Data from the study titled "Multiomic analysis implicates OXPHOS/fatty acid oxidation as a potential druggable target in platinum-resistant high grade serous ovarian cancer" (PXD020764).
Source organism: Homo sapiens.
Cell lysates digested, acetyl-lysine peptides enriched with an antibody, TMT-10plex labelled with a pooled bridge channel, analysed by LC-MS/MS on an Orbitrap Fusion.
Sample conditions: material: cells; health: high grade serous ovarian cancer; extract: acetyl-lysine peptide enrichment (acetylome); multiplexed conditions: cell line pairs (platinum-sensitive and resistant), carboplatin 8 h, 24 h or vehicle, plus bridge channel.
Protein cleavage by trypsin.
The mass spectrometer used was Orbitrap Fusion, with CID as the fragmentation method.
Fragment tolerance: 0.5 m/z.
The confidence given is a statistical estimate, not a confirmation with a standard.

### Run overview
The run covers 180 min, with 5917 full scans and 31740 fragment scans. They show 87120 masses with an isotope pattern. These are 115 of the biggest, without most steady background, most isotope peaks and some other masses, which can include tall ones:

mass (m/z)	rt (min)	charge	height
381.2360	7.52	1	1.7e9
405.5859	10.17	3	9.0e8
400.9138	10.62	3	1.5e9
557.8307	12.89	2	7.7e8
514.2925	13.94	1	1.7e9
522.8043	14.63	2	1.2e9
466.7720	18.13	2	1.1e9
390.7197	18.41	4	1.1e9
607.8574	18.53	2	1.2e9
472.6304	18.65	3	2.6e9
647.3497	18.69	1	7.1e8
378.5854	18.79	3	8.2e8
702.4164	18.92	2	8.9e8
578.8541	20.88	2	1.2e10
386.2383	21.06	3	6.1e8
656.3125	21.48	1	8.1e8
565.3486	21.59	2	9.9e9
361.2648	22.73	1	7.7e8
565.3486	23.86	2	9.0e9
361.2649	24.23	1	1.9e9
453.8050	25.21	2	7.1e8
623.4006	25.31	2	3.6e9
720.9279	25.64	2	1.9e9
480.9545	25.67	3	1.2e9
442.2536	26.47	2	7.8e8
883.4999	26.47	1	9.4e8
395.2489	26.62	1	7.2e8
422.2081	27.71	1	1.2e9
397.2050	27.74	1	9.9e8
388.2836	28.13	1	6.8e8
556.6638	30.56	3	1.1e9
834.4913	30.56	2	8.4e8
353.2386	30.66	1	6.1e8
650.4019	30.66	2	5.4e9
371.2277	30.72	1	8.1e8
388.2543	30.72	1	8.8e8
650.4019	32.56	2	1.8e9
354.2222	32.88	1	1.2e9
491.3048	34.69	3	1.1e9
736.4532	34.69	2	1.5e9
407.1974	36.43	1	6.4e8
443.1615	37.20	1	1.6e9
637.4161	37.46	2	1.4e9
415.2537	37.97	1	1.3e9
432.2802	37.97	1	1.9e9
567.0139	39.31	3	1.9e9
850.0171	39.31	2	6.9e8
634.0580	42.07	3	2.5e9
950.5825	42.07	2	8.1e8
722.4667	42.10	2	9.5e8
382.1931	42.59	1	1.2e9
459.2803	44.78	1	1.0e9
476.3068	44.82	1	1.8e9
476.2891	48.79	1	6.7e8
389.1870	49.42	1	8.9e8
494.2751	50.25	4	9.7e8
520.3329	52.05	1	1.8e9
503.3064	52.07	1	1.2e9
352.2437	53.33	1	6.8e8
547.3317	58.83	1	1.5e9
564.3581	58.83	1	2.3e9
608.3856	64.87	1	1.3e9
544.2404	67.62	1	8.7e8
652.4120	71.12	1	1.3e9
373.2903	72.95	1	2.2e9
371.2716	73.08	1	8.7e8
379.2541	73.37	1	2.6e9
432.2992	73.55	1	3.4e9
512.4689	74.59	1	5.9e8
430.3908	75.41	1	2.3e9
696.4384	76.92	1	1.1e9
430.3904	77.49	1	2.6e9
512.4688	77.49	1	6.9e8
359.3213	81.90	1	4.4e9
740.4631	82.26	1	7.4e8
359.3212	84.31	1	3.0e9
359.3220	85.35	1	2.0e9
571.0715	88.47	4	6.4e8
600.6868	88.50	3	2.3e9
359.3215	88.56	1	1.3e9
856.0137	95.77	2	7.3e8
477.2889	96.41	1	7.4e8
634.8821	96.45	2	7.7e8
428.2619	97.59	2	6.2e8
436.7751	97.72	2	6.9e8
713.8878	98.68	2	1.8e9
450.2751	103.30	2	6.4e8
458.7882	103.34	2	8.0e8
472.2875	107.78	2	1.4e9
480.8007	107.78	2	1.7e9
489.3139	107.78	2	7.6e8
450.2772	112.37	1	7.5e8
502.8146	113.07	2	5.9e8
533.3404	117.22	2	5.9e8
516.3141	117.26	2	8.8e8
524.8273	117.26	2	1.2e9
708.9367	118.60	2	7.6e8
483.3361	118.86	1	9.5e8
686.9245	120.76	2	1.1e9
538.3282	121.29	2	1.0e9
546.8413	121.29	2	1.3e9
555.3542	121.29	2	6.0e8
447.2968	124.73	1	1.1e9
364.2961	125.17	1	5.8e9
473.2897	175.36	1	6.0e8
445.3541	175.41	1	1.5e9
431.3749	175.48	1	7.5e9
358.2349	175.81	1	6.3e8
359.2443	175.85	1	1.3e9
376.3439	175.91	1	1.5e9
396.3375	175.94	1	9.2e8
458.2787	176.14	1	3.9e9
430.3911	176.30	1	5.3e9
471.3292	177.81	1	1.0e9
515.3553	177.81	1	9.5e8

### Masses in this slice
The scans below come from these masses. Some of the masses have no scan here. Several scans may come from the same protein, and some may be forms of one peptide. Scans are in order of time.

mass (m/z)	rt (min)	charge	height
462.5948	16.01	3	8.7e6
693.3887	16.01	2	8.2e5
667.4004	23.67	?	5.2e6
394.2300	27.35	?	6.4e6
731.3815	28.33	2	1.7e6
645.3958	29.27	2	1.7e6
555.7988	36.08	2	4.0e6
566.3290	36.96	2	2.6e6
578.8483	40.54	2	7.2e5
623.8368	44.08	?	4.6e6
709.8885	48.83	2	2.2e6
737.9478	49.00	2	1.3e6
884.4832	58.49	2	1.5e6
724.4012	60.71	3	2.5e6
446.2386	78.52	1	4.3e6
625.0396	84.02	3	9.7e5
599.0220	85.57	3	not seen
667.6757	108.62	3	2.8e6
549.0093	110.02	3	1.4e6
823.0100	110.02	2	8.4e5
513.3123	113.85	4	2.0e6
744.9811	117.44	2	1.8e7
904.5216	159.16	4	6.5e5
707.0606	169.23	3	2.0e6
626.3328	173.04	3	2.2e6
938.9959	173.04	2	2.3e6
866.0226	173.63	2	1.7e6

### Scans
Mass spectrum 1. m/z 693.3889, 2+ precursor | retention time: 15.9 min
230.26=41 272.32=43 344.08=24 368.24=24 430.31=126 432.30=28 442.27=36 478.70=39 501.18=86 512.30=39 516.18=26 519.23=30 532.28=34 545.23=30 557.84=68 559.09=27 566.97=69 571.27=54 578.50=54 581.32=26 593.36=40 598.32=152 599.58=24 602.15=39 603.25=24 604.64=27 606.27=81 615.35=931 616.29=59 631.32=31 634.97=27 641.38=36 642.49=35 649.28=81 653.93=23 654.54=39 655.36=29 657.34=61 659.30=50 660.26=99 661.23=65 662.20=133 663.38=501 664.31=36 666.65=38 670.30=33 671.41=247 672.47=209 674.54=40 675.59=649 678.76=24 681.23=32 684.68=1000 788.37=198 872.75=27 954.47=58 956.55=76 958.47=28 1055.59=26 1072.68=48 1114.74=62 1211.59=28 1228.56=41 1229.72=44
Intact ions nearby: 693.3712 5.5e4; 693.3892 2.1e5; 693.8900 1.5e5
Explained peaks: {"y4": 598.32, "y8": 956.55, "y8(2+)": 478.70, "b2": 430.31, "b3": 501.18, "b5": 659.30, "b6": 788.37, "b7": 958.47, "b9": 1211.59, "b9(2+)": 606.27, "y4-17": 581.32, "b5-18": 641.38, "a5": 631.32, "prec-18(2+)": 684.68}
Proposed peptide: [TMT6plex]-AEATGEK[Acetyl]RPR
Conf.: 99%
Also possible: none close

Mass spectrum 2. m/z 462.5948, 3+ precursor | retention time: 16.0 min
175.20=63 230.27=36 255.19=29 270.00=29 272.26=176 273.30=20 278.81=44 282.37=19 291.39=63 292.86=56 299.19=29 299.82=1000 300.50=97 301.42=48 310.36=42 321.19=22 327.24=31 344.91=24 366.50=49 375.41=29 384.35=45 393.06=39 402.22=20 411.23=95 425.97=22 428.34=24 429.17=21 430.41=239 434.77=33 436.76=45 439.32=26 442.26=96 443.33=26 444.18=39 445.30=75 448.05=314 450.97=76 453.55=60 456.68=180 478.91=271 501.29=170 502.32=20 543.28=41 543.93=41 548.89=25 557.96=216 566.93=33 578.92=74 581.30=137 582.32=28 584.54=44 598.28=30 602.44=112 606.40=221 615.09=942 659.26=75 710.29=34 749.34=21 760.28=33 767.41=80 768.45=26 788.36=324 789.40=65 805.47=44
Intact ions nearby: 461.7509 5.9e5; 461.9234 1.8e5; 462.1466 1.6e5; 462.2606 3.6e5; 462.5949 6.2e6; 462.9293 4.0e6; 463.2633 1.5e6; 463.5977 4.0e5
The same neutral mass as scan 1, in a different charge state and at about the same time. Recurring here: that scan's b2, b3, b6, b9(2+) and y8(2+).
Explained peaks: {"y1": 175.20, "y2": 272.26, "y3": 428.34, "y4(2+)": 299.82, "y8(2+)": 478.91, "b2": 430.41, "b3": 501.29, "b4": 602.44, "b6": 788.36, "b8(2+)": 557.96, "b9(2+)": 606.40, "y3-17": 411.23, "y4-17": 581.30, "prec-18(3+)": 456.68, "b3 13C": 502.32, "y4-17 13C": 582.32, "b6 13C": 789.40}
Proposed peptide: [TMT6plex]-AEATGEK[Acetyl]RPR
Conf.: 99%
Also possible: none close

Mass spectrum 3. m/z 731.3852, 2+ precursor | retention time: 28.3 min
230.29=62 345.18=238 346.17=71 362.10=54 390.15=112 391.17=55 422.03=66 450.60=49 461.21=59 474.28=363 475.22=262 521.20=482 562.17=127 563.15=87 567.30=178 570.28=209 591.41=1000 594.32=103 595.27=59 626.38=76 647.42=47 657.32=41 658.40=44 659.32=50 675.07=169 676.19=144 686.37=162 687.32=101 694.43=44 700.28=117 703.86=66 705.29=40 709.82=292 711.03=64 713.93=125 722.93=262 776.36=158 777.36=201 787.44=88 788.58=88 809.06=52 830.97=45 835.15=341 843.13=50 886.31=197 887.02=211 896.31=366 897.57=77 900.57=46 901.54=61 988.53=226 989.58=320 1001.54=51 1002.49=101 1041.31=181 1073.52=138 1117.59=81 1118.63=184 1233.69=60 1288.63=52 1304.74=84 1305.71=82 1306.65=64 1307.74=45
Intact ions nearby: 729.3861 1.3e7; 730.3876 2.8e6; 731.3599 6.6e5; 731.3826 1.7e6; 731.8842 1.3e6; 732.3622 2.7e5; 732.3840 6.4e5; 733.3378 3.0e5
Explained peaks: {"y2": 345.18, "y3": 474.28, "y5": 686.37, "y6": 787.44, "y7": 900.57, "y7(2+)": 450.60, "y8": 1001.54, "b1": 390.15, "b2": 461.21, "b3": 562.17, "b5": 776.36, "b7": 988.53, "b8": 1117.59, "b4-18": 657.32, "a1": 362.10, "a4": 647.42}
Proposed peptide: [TMT6plex]-C[Carbamidomethyl]ATITPDEK[Acetyl]R
Conf.: 99%
Also possible: none close

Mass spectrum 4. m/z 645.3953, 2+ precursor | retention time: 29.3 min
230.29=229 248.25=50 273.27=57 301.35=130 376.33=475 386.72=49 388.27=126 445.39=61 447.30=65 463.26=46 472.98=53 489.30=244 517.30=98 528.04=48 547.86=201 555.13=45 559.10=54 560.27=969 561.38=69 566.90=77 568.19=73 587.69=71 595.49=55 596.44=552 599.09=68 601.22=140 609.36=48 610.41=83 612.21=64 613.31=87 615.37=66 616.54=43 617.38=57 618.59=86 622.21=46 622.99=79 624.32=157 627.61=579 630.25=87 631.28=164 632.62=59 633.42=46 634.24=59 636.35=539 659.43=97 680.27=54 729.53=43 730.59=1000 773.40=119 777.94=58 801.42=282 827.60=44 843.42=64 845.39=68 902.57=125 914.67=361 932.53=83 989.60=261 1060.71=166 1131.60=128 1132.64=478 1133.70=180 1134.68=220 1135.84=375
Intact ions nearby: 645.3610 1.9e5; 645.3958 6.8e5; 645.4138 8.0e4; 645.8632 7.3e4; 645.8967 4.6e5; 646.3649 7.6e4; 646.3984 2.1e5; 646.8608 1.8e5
Explained peaks: {"y1": 376.33, "y2": 489.30, "y3": 659.43, "y4": 730.59, "y6": 902.57, "y7": 989.60, "b1": 301.35, "b2": 388.27, "b3": 445.39, "b4": 560.27, "b5": 631.28, "b6": 801.42, "b7": 914.67, "y5-18": 827.60, "b5-18": 613.31, "a1": 273.27, "prec-18(2+)": 636.35, "b4 13C": 561.38}
Proposed peptide: [TMT6plex]-ASGDAK[Acetyl]IK[TMT6plex]
Conf.: 99%
Also possible: none close

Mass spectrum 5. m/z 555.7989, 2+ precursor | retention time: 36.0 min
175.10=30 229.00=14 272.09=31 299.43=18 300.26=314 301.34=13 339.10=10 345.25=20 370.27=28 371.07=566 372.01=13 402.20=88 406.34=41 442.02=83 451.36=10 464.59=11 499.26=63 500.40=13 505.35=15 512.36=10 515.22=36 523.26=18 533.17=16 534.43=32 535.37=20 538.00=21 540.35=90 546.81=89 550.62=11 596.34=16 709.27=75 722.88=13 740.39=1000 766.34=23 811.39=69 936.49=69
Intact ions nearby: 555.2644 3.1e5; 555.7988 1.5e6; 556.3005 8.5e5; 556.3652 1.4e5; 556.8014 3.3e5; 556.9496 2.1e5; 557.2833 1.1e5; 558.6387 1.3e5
Explained peaks: {"y1": 175.10, "y3": 402.20, "y4": 515.22, "y6": 740.39, "y7": 811.39, "y7(2+)": 406.34, "y8(2+)": 442.02, "y9(2+)": 499.26, "b3": 300.26, "b4": 371.07, "b7": 709.27, "b8": 766.34, "b9": 936.49, "a3": 272.09, "prec-18(2+)": 546.81, "b4 13C": 372.01}
Proposed peptide: [Acetyl]-ADAAPQLGK[Acetyl]R
Conf.: 99%
Also possible: none close

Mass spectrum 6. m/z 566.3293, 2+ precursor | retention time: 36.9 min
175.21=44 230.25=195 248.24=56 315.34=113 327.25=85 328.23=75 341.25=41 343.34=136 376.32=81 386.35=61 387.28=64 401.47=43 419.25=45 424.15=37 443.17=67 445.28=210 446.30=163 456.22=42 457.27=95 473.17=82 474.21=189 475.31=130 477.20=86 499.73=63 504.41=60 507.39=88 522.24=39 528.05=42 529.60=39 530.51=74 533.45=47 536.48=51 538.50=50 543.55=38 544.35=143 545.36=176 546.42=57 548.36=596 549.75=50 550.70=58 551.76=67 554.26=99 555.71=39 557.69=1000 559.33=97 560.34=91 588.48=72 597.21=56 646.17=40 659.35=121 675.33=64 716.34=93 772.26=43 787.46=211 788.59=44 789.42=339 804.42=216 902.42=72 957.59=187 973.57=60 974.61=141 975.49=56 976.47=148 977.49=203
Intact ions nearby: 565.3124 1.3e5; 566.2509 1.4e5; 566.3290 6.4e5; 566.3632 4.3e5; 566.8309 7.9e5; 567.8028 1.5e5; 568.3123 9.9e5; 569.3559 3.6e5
Explained peaks: {"y1": 175.21, "y4": 473.17, "y5": 544.35, "y6": 675.33, "y7": 789.42, "b1": 343.34, "b2": 457.27, "b3": 588.48, "b4": 659.35, "b5": 716.34, "b6": 787.46, "b7": 957.59, "y2-18": 327.25, "y4-17": 456.22, "a1": 315.34, "prec-18(2+)": 557.69, "b6 13C": 788.59}
Proposed peptide: [TMT6plex]-INMAGAK[Acetyl]R
Conf.: 99%
Also possible: none close

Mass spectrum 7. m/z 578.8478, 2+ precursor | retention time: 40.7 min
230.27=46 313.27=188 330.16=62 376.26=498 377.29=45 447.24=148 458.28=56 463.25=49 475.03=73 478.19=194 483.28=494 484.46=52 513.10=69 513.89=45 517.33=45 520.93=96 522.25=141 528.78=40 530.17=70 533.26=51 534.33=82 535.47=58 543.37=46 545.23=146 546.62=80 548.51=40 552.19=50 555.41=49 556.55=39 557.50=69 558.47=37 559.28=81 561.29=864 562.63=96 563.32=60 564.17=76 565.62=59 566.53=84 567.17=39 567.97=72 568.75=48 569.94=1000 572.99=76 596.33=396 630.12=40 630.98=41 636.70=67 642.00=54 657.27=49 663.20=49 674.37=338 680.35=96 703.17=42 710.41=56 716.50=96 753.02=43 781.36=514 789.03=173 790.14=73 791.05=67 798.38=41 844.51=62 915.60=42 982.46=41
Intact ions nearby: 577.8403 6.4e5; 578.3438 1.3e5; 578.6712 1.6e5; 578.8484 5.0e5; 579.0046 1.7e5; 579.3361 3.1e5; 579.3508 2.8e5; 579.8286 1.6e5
Explained peaks: {"y1": 376.26, "y2": 447.24, "y3": 561.29, "y4": 674.37, "y5": 844.51, "y6": 915.60, "y6(2+)": 458.28, "y7(2+)": 522.25, "b3": 313.27, "b4": 483.28, "b5": 596.33, "b6": 710.41, "b7": 781.36, "y3-18": 543.37, "prec-18(2+)": 569.94, "y1 13C": 377.29, "b4 13C": 484.46}
Proposed peptide: [Acetyl]-AQAK[Acetyl]INAK[TMT6plex]
Conf.: 99%
Also possible: none close

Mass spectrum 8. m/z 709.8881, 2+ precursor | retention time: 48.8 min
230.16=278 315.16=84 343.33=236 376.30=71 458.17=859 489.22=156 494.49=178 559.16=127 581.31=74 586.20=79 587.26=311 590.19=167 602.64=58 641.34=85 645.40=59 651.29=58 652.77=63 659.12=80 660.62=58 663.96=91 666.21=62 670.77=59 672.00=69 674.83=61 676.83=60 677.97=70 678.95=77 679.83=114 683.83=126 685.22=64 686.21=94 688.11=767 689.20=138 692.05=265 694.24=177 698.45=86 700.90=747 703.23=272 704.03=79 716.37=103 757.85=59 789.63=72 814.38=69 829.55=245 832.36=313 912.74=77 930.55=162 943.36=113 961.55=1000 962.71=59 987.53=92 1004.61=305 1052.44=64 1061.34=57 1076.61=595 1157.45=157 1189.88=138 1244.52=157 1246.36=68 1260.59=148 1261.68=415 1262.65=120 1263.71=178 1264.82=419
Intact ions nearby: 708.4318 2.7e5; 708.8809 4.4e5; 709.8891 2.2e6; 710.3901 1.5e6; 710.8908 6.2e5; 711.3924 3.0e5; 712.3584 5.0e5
Explained peaks: {"y4": 489.22, "y5": 590.19, "y6": 703.23, "y7": 832.36, "y8": 961.55, "y9": 1076.61, "b1": 343.33, "b2": 458.17, "b3": 587.26, "b4": 716.37, "b5": 829.55, "b6": 930.55, "b7": 987.53, "b8": 1157.45, "b9": 1244.52, "y6-18": 685.22, "y7-18": 814.38, "y8-18": 943.36, "b4-18": 698.45, "a1": 315.16, "a3": 559.16, "prec-18(2+)": 700.90, "y6 13C": 704.03, "y8 13C": 962.71}
Proposed peptide: [TMT6plex]-IDEELTGK[Acetyl]SR
Conf.: 99%
Also possible: none close

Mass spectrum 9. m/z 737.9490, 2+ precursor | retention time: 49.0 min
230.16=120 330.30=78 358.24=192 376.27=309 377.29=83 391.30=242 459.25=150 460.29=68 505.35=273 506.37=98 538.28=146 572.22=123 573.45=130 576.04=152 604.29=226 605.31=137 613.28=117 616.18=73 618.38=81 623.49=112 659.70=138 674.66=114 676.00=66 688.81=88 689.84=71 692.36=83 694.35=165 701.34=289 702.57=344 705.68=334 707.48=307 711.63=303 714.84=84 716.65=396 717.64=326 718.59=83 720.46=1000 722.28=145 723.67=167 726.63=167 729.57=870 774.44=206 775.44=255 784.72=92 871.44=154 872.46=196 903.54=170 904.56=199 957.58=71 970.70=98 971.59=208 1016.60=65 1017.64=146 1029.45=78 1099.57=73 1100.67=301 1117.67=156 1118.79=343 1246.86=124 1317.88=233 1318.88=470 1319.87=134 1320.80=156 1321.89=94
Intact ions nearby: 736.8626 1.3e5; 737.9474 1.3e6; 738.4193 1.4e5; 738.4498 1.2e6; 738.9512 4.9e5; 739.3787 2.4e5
Explained peaks: {"y1": 376.27, "y2": 505.35, "y3": 604.29, "y4": 774.44, "y5": 903.54, "y6": 1016.60, "y7": 1117.67, "b1": 358.24, "b2": 459.25, "b3": 572.22, "b4": 701.34, "b5": 871.44, "b6": 970.70, "y7-17": 1100.67, "a1": 330.30, "y1 13C": 377.29, "y2 13C": 506.37}
Proposed peptide: [TMT6plex]-QTLEK[Acetyl]VEK[TMT6plex]
Conf.: 99%
Also possible: none close

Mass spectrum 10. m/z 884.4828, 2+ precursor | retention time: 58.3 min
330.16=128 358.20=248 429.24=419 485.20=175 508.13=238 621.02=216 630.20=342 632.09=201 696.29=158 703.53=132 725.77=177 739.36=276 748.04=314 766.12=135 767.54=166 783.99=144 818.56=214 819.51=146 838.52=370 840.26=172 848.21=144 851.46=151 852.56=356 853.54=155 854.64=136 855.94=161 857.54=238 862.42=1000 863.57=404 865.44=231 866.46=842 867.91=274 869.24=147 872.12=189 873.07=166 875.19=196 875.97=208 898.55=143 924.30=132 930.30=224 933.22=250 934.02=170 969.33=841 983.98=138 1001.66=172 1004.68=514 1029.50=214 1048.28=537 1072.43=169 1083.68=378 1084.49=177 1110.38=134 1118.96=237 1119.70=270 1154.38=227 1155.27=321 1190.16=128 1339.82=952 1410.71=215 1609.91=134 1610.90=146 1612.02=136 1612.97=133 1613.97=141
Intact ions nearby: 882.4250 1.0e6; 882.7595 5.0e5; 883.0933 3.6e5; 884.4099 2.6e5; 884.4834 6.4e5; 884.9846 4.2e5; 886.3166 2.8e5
Explained peaks: {"y7": 930.30, "y8": 1029.50, "y11": 1339.82, "y12": 1410.71, "b2": 358.20, "b3": 429.24, "b6": 739.36, "b7": 838.52, "b8": 1001.66, "y4-18": 485.20, "a2": 330.16}
Proposed peptide: [TMT6plex]-GAAPNVVYTYTGK[Acetyl]R
Conf.: 90%
Also possible: none close

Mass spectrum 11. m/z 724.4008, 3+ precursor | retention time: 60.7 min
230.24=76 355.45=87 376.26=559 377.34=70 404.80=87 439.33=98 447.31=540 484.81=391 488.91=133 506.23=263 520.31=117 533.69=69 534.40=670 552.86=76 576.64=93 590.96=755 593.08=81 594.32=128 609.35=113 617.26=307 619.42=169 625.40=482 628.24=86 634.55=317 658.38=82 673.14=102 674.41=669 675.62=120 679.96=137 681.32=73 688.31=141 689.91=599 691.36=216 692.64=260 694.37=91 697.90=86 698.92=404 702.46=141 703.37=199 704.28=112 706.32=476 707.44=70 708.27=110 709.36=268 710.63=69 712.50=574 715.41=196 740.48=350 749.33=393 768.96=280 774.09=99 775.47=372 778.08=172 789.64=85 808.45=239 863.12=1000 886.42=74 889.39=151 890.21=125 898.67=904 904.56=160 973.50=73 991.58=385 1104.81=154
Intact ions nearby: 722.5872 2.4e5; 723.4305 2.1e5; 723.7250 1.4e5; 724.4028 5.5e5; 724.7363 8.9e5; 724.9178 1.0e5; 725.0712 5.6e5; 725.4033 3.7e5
Explained peaks: {"y1": 376.26, "y2": 447.31, "y3": 617.26, "y4": 674.41, "y5": 775.47, "y6": 904.56, "y7": 991.58, "y8(2+)": 552.86, "b4": 709.36, "b4(2+)": 355.45, "b5": 808.45, "b5(2+)": 404.80, "b6(2+)": 484.81, "b7(2+)": 534.40, "b8(2+)": 590.96, "b9(2+)": 634.55, "b10(2+)": 698.92, "b11(2+)": 749.33, "b12(2+)": 778.08, "b13(2+)": 863.12, "b14(2+)": 898.67, "y6-18": 886.42, "y7-18": 973.50, "b4-18": 691.36, "b9-18(2+)": 625.40, "b10-18(2+)": 689.91, "b11-18(2+)": 740.48, "b12-18(2+)": 768.96, "a4": 681.32, "y1 13C": 377.34}
Proposed peptide: [TMT6plex]-DLNHVC[Carbamidomethyl]VISETGK[Acetyl]AK[TMT6plex]
Conf.: 99%
Also possible: none close

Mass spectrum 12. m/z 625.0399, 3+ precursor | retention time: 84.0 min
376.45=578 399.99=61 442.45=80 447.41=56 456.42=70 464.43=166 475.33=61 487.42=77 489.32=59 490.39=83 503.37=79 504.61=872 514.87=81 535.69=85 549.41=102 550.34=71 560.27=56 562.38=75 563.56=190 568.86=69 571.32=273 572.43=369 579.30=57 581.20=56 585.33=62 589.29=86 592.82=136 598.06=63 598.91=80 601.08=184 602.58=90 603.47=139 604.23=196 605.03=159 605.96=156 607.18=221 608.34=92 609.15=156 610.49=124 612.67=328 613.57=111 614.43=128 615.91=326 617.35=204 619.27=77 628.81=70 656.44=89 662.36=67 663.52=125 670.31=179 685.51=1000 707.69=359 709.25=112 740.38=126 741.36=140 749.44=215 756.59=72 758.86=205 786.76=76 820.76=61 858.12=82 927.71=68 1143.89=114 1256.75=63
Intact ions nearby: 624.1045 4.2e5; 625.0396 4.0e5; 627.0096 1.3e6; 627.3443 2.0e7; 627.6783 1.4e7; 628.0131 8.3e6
Explained peaks: {"y1": 376.45, "y2": 504.61, "y3": 617.35, "b2": 442.45, "b3": 571.32, "b4": 741.36, "b5(2+)": 399.99, "b6(2+)": 464.43, "b7(2+)": 514.87, "b8(2+)": 572.43, "b9": 1256.75, "b9(2+)": 628.81, "b10(2+)": 685.51, "b11(2+)": 749.44, "b11-18(2+)": 740.38, "prec-18(3+)": 619.27}
Proposed peptide: [TMT6plex]-LVEK[Acetyl]GETDLIQK[TMT6plex]
Conf.: 99%
Also possible: none close

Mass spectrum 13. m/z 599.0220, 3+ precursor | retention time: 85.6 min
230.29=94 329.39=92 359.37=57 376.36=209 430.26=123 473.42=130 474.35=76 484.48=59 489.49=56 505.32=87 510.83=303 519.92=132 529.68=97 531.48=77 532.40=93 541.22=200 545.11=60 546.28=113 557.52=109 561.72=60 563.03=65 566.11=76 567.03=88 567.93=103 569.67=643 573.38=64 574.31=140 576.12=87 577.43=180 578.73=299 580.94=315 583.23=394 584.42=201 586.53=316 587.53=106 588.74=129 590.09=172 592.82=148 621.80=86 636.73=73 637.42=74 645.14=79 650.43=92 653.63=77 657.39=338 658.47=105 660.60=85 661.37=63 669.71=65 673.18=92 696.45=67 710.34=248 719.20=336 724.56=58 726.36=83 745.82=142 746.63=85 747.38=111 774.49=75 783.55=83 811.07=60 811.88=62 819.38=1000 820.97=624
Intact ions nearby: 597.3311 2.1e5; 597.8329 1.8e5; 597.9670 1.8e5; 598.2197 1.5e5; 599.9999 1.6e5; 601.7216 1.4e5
Explained peaks: nothing assigned
Proposed peptide: no peptide assigned

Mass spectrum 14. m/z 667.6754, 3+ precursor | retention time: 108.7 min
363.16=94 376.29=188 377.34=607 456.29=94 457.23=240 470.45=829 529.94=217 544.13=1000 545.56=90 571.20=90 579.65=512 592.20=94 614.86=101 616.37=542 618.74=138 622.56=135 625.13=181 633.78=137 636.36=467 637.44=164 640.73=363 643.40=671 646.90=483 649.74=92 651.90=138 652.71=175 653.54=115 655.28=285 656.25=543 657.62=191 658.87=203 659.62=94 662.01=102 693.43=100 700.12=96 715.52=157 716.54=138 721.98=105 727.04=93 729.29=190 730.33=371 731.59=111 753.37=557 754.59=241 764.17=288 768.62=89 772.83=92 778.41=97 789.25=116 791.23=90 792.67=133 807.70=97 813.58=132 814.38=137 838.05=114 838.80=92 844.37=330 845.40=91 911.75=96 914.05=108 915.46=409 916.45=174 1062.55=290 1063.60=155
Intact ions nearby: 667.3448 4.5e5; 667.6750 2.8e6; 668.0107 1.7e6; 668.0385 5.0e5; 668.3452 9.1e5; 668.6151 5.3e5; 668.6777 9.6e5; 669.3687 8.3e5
Explained peaks: {"y4": 457.23, "y5": 544.13, "y6": 730.33, "y7": 844.37, "y8": 915.46, "y9": 1062.55, "y11(2+)": 693.43, "b3": 616.37, "b4": 753.37, "b4(2+)": 377.34, "b5(2+)": 470.45, "b7(2+)": 579.65, "b8(2+)": 636.36, "b9(2+)": 729.29, "b10(2+)": 772.83, "b13(2+)": 914.05, "y7 13C": 845.40, "y8 13C": 916.45, "y9 13C": 1063.60}
Proposed peptide: [TMT6plex]-C[Carbamidomethyl]ILHWFANWSGPQR
Conf.: 99%
Also possible: none close

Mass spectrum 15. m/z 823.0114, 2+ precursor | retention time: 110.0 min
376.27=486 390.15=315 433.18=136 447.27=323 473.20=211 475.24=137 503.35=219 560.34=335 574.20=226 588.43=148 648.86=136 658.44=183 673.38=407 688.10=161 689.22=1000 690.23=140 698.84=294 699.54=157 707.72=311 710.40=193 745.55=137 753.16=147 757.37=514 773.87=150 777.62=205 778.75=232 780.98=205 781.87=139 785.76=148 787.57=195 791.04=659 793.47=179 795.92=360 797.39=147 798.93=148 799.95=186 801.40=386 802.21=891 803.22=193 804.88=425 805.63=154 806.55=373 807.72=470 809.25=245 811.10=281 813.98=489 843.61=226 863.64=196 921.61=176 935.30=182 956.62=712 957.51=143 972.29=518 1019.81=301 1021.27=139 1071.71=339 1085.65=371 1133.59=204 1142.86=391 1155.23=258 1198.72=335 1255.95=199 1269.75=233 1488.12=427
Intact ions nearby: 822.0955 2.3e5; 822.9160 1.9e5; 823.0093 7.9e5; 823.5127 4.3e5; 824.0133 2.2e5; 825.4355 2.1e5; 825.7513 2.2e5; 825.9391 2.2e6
Explained peaks: {"y1": 376.27, "y2": 447.27, "y3": 560.34, "y4": 673.38, "y5": 843.61, "y6": 956.62, "y7": 1071.71, "y8": 1142.86, "y9": 1255.95, "b1": 390.15, "b2": 503.35, "b3": 574.20, "b4": 689.22, "b5": 802.21, "b6": 972.29, "b7": 1085.65, "b8": 1198.72, "b9": 1269.75, "a2": 475.24, "prec-18(2+)": 813.98, "b4 13C": 690.23, "b5 13C": 803.22, "y6 13C": 957.51}
Proposed peptide: [TMT6plex]-C[Carbamidomethyl]IADLK[Acetyl]LLAK[TMT6plex]
Conf.: 99%
Also possible: none close

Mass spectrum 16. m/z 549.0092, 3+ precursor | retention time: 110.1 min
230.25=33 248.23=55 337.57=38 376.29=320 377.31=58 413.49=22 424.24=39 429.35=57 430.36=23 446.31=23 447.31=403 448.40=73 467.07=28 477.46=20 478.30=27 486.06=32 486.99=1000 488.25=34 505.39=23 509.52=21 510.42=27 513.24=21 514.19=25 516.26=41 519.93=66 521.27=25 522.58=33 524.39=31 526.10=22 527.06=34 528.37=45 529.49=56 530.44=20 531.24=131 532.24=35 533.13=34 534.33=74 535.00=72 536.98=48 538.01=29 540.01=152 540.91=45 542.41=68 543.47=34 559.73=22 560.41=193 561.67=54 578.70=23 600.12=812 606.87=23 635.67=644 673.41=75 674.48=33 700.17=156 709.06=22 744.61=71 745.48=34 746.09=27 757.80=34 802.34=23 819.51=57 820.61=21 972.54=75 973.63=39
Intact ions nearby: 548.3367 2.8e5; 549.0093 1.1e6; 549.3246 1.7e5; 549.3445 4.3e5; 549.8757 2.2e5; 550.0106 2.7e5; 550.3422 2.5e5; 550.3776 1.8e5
Same neutral mass as scan 15, in a different charge state and at about the same time. Shared peaks include scan 15's b5, b6, y1, y2, y3 and y4.
Explained peaks: {"y1": 376.29, "y2": 447.31, "y3": 560.41, "y4": 673.41, "b5": 802.34, "b6": 972.54, "b6(2+)": 486.99, "b8(2+)": 600.12, "b9(2+)": 635.67, "y2-18": 429.35, "y3-18": 542.41, "y1 13C": 377.31, "y2 13C": 448.40, "y4 13C": 674.48, "b6 13C": 973.63}
Proposed peptide: [TMT6plex]-C[Carbamidomethyl]IADLK[Acetyl]LLAK[TMT6plex]
Conf.: 95%
Also possible: none close

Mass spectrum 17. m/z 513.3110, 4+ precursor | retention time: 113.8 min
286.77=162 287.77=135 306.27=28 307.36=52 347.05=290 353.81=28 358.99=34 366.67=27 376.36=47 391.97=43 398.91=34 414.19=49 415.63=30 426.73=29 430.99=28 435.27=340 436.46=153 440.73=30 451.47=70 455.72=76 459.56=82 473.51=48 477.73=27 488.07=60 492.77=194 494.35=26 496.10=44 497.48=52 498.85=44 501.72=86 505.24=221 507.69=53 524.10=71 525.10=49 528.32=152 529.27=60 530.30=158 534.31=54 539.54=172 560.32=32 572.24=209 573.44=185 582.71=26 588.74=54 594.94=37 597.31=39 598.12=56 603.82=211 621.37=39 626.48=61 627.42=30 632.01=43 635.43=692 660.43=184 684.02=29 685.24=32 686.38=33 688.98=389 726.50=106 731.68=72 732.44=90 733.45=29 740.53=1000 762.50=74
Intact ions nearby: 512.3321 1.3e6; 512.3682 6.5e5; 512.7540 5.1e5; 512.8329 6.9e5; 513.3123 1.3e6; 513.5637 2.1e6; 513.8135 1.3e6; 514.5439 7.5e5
Explained peaks: {"y3": 435.27, "y4": 572.24, "y4(2+)": 286.77, "y10(2+)": 603.82, "y12(3+)": 459.56, "b2": 414.19, "b3": 528.32, "b5": 732.44, "b8(2+)": 530.30, "b13(3+)": 539.54, "b3 13C": 529.27, "b5 13C": 733.45}
Proposed peptide: [TMT6plex]-ALNFGLGRPLPLHFLR
Conf.: 99%
Also possible: none close

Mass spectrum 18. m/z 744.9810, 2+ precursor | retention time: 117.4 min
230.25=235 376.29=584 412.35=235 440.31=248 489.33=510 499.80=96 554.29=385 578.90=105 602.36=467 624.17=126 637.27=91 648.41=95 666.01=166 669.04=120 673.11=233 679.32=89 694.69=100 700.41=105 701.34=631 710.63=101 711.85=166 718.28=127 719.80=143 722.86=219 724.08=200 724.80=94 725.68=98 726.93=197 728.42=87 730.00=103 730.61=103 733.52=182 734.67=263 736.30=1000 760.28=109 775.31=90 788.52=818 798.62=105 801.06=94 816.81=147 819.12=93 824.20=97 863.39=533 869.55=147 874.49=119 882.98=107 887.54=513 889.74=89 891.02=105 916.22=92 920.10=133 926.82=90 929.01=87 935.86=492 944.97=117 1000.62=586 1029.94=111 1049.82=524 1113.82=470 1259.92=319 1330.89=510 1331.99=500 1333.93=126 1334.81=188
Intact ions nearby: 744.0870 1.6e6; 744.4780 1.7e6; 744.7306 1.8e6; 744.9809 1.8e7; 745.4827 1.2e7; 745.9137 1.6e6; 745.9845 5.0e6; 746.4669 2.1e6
Explained peaks: {"y1": 376.29, "y2": 489.33, "y3": 602.36, "y5": 788.52, "y6": 935.86, "y7": 1049.82, "b2": 440.31, "b3": 554.29, "b6": 887.54, "b7": 1000.62, "b8": 1113.82, "b6-18": 869.55, "a2": 412.35, "y4 or b4": 701.34, "prec-18(2+)": 736.30}
Proposed peptide: [TMT6plex]-PINFSVILK[TMT6plex]
Conf.: 99%
Also possible: none close

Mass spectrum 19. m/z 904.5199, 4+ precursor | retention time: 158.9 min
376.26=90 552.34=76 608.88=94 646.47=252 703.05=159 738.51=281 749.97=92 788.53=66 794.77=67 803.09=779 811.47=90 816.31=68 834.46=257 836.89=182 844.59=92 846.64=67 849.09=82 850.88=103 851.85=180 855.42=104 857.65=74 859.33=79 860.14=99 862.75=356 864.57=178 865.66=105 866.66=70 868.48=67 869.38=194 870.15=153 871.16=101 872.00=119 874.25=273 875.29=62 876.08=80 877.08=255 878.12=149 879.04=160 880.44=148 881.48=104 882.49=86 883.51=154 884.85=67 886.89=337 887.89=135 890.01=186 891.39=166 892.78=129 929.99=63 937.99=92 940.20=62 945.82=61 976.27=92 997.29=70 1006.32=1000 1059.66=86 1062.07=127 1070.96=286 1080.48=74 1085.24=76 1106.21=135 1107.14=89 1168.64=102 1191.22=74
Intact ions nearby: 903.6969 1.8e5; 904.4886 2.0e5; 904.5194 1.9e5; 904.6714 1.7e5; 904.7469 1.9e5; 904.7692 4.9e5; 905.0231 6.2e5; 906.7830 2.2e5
Explained peaks: {"y1": 376.26, "y11(2+)": 749.97, "y16(2+)": 1006.32, "y17(2+)": 1070.96, "y18(2+)": 1106.21, "y20(2+)": 1191.22, "b10(2+)": 646.47, "b11(2+)": 703.05, "b13(2+)": 803.09, "b14(2+)": 851.85, "b16(2+)": 945.82, "b12(2+) or y4-17": 738.51}
Proposed peptide: [TMT6plex]-QLHEAIVTLGLAEPSTNISFPLVTVHLEK[TMT6plex]
Conf.: 90%
Also possible: none close

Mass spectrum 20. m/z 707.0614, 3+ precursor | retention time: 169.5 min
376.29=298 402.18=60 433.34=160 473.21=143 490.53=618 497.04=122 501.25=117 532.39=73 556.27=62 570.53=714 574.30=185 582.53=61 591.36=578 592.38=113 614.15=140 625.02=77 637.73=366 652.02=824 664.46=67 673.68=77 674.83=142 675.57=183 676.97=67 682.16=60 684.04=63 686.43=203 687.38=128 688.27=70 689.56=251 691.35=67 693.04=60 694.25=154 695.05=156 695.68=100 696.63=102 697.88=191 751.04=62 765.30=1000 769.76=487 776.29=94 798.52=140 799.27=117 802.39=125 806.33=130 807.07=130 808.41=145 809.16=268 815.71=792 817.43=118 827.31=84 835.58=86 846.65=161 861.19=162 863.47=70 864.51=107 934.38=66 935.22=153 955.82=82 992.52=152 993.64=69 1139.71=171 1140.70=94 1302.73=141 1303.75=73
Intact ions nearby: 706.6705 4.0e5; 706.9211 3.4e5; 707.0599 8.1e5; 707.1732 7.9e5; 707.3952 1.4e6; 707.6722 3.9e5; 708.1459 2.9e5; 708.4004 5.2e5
Explained peaks: {"y1": 376.29, "y2": 490.53, "y3": 591.36, "y5": 817.43, "y10(2+)": 694.25, "b5": 864.51, "b7": 992.52, "b7(2+)": 497.04, "b8": 1139.71, "b8(2+)": 570.53, "b9": 1302.73, "b9(2+)": 652.02, "b11(2+)": 765.30, "b12(2+)": 815.71, "y2-17": 473.21, "y3-17": 574.30, "y4-18": 686.43, "b13-18(2+)": 863.47, "y3 13C": 592.38, "b7 13C": 993.64, "b8 13C": 1140.70, "b9 13C": 1303.75}
Proposed peptide: [TMT6plex]-LNEFMAGFYIITNK[TMT6plex]
Conf.: 99%
Also possible: none close

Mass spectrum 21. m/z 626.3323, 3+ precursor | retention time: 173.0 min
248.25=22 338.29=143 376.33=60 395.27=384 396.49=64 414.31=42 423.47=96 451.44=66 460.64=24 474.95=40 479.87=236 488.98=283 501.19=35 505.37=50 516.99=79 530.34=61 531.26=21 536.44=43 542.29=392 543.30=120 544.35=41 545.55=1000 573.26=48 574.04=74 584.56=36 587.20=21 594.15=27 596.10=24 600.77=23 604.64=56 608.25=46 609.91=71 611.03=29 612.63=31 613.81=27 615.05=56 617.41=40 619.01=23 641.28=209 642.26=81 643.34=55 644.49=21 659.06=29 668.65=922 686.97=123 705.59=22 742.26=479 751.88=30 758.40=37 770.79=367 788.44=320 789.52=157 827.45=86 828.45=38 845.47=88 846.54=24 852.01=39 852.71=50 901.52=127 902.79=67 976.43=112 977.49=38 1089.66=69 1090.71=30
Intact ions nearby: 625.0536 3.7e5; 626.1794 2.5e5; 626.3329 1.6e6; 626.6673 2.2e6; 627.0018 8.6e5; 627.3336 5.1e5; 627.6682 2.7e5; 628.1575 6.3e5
Explained peaks: {"y2": 338.29, "y3": 395.27, "y4": 542.29, "y5": 641.28, "y6": 788.44, "y7": 901.52, "y7(2+)": 451.44, "y8(2+)": 516.99, "b3": 530.34, "b5": 758.40, "b6": 845.47, "b6(2+)": 423.47, "b7": 976.43, "b7(2+)": 488.98, "b8": 1089.66, "b8(2+)": 545.55, "b10(2+)": 668.65, "b11(2+)": 742.26, "b12(2+)": 770.79, "b13(2+)": 852.01, "b6-18": 827.45, "b7-18(2+)": 479.87, "b3 13C": 531.26, "y4 13C": 543.30, "y5 13C": 642.26, "y6 13C": 789.52, "b6 13C": 846.54, "b7 13C": 977.49, "b8 13C": 1090.71}
Proposed peptide: [TMT6plex]-SNVIDSMLFVFGYR
Conf.: 99%
Also possible: none close

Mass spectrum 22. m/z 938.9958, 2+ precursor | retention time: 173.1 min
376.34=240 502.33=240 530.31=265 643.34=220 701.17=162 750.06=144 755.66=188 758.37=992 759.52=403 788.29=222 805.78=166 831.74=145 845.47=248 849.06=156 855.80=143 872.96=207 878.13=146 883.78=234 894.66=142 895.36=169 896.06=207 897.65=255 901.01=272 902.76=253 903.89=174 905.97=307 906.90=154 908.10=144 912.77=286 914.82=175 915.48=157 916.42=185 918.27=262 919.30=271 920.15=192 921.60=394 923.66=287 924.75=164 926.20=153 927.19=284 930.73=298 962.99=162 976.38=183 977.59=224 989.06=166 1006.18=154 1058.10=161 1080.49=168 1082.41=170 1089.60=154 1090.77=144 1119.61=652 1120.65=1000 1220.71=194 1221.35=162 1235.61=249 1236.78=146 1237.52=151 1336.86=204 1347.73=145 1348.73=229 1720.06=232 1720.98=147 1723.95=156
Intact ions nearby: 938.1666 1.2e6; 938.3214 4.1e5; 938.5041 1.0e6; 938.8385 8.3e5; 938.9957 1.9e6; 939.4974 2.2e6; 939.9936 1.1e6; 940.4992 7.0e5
Same neutral mass as scan 21, at another charge and at about the same time. Shared peaks include that scan's b3, b5, b6, b7, b8 and y6.
Explained peaks: {"y6": 788.29, "y9": 1119.61, "y11": 1347.73, "b3": 530.31, "b4": 643.34, "b5": 758.37, "b6": 845.47, "b7": 976.38, "b8": 1089.60, "a3": 502.33, "b5 13C": 759.52}
Proposed peptide: [TMT6plex]-SNVIDSMLFVFGYR
Conf.: 99%
Also possible: none close

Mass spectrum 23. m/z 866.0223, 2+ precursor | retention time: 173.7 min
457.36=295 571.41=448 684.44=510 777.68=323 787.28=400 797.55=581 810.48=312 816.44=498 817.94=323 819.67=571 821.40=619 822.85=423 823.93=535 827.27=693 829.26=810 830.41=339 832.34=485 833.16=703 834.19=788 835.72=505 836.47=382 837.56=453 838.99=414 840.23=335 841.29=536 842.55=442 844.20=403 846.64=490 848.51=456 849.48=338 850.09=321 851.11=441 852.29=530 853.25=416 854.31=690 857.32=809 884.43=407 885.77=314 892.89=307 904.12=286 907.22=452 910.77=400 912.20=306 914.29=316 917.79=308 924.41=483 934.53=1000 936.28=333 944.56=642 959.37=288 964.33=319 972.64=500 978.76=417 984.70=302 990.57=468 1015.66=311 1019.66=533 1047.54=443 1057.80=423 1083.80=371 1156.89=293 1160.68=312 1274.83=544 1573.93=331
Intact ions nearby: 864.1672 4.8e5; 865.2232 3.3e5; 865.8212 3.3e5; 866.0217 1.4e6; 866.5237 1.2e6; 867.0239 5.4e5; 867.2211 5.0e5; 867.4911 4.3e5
Explained peaks: {"y8": 934.53, "y9": 1047.54, "y10": 1160.68, "y11": 1274.83, "b2": 457.36, "b3": 571.41, "b4": 684.44, "b5": 797.55, "b6": 944.56, "b8": 1156.89, "prec-18(2+)": 857.32}
Proposed peptide: [TMT6plex]-NLNLIFIVLETGR
Conf.: 99%
Also possible: none close

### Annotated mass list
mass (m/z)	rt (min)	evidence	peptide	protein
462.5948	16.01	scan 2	[TMT6plex]-AEATGEK[Acetyl]RPR	HMGA2
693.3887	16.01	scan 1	[TMT6plex]-AEATGEK[Acetyl]RPR	HMGA2
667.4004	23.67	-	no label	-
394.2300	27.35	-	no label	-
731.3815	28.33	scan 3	[TMT6plex]-C[Carbamidomethyl]ATITPDEK[Acetyl]R	IDH1
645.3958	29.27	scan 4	[TMT6plex]-ASGDAK[Acetyl]IK[TMT6plex]	TOP1
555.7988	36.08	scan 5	[Acetyl]-ADAAPQLGK[Acetyl]R	DCPS
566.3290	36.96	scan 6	[TMT6plex]-INMAGAK[Acetyl]R	CCNB1
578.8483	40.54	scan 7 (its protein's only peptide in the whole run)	[Acetyl]-AQAK[Acetyl]INAK[TMT6plex]	BAG2 (rests on one peptide)
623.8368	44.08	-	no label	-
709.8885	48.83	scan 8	[TMT6plex]-IDEELTGK[Acetyl]SR	NUP85
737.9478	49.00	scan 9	[TMT6plex]-QTLEK[Acetyl]VEK[TMT6plex]	LRPPRC
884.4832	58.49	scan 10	[TMT6plex]-GAAPNVVYTYTGK[Acetyl]R	CPSF6
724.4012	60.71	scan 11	[TMT6plex]-DLNHVC[Carbamidomethyl]VISETGK[Acetyl]AK[TMT6plex]	HPRT1
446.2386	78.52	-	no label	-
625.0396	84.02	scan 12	[TMT6plex]-LVEK[Acetyl]GETDLIQK[TMT6plex]	LRPPRC
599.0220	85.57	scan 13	no label	-
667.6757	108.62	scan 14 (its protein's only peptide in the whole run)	[TMT6plex]-C[Carbamidomethyl]ILHWFANWSGPQR	C14orf119 (rests on one peptide)
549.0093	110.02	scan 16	[TMT6plex]-C[Carbamidomethyl]IADLK[Acetyl]LLAK[TMT6plex]	ATP5PB
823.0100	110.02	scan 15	[TMT6plex]-C[Carbamidomethyl]IADLK[Acetyl]LLAK[TMT6plex]	ATP5PB
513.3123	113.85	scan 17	[TMT6plex]-ALNFGLGRPLPLHFLR	CCNB1
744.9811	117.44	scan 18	[TMT6plex]-PINFSVILK[TMT6plex]	NOC2L
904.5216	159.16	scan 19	[TMT6plex]-QLHEAIVTLGLAEPSTNISFPLVTVHLEK[TMT6plex]	LRPPRC
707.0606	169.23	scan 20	[TMT6plex]-LNEFMAGFYIITNK[TMT6plex]	SMC4
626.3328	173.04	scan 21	[TMT6plex]-SNVIDSMLFVFGYR	SMC4
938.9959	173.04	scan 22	[TMT6plex]-SNVIDSMLFVFGYR	SMC4
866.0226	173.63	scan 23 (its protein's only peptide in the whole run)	[TMT6plex]-NLNLIFIVLETGR	NABP2 (rests on one peptide)

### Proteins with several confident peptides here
- Scans 6 and 17: 2 peptides of G2/mitotic-specific cyclin-B1 (CCNB1, P14635). These scans cover residues 19-26 and 292-307 of its 433 residues.
- Scans 9, 12 and 19: 3 peptides of Leucine-rich PPR motif-containing protein, mitochondrial (LRPPRC, P42704). These scans cover residues 288-295, 807-835 and 865-876 of its 1394 residues.
- Scans 20, 21 and 22: 2 peptides of Structural maintenance of chromosomes protein 4 (SMC4, Q9NTJ3). These scans cover residues 120-133 and 1132-1145 of its 1288 residues.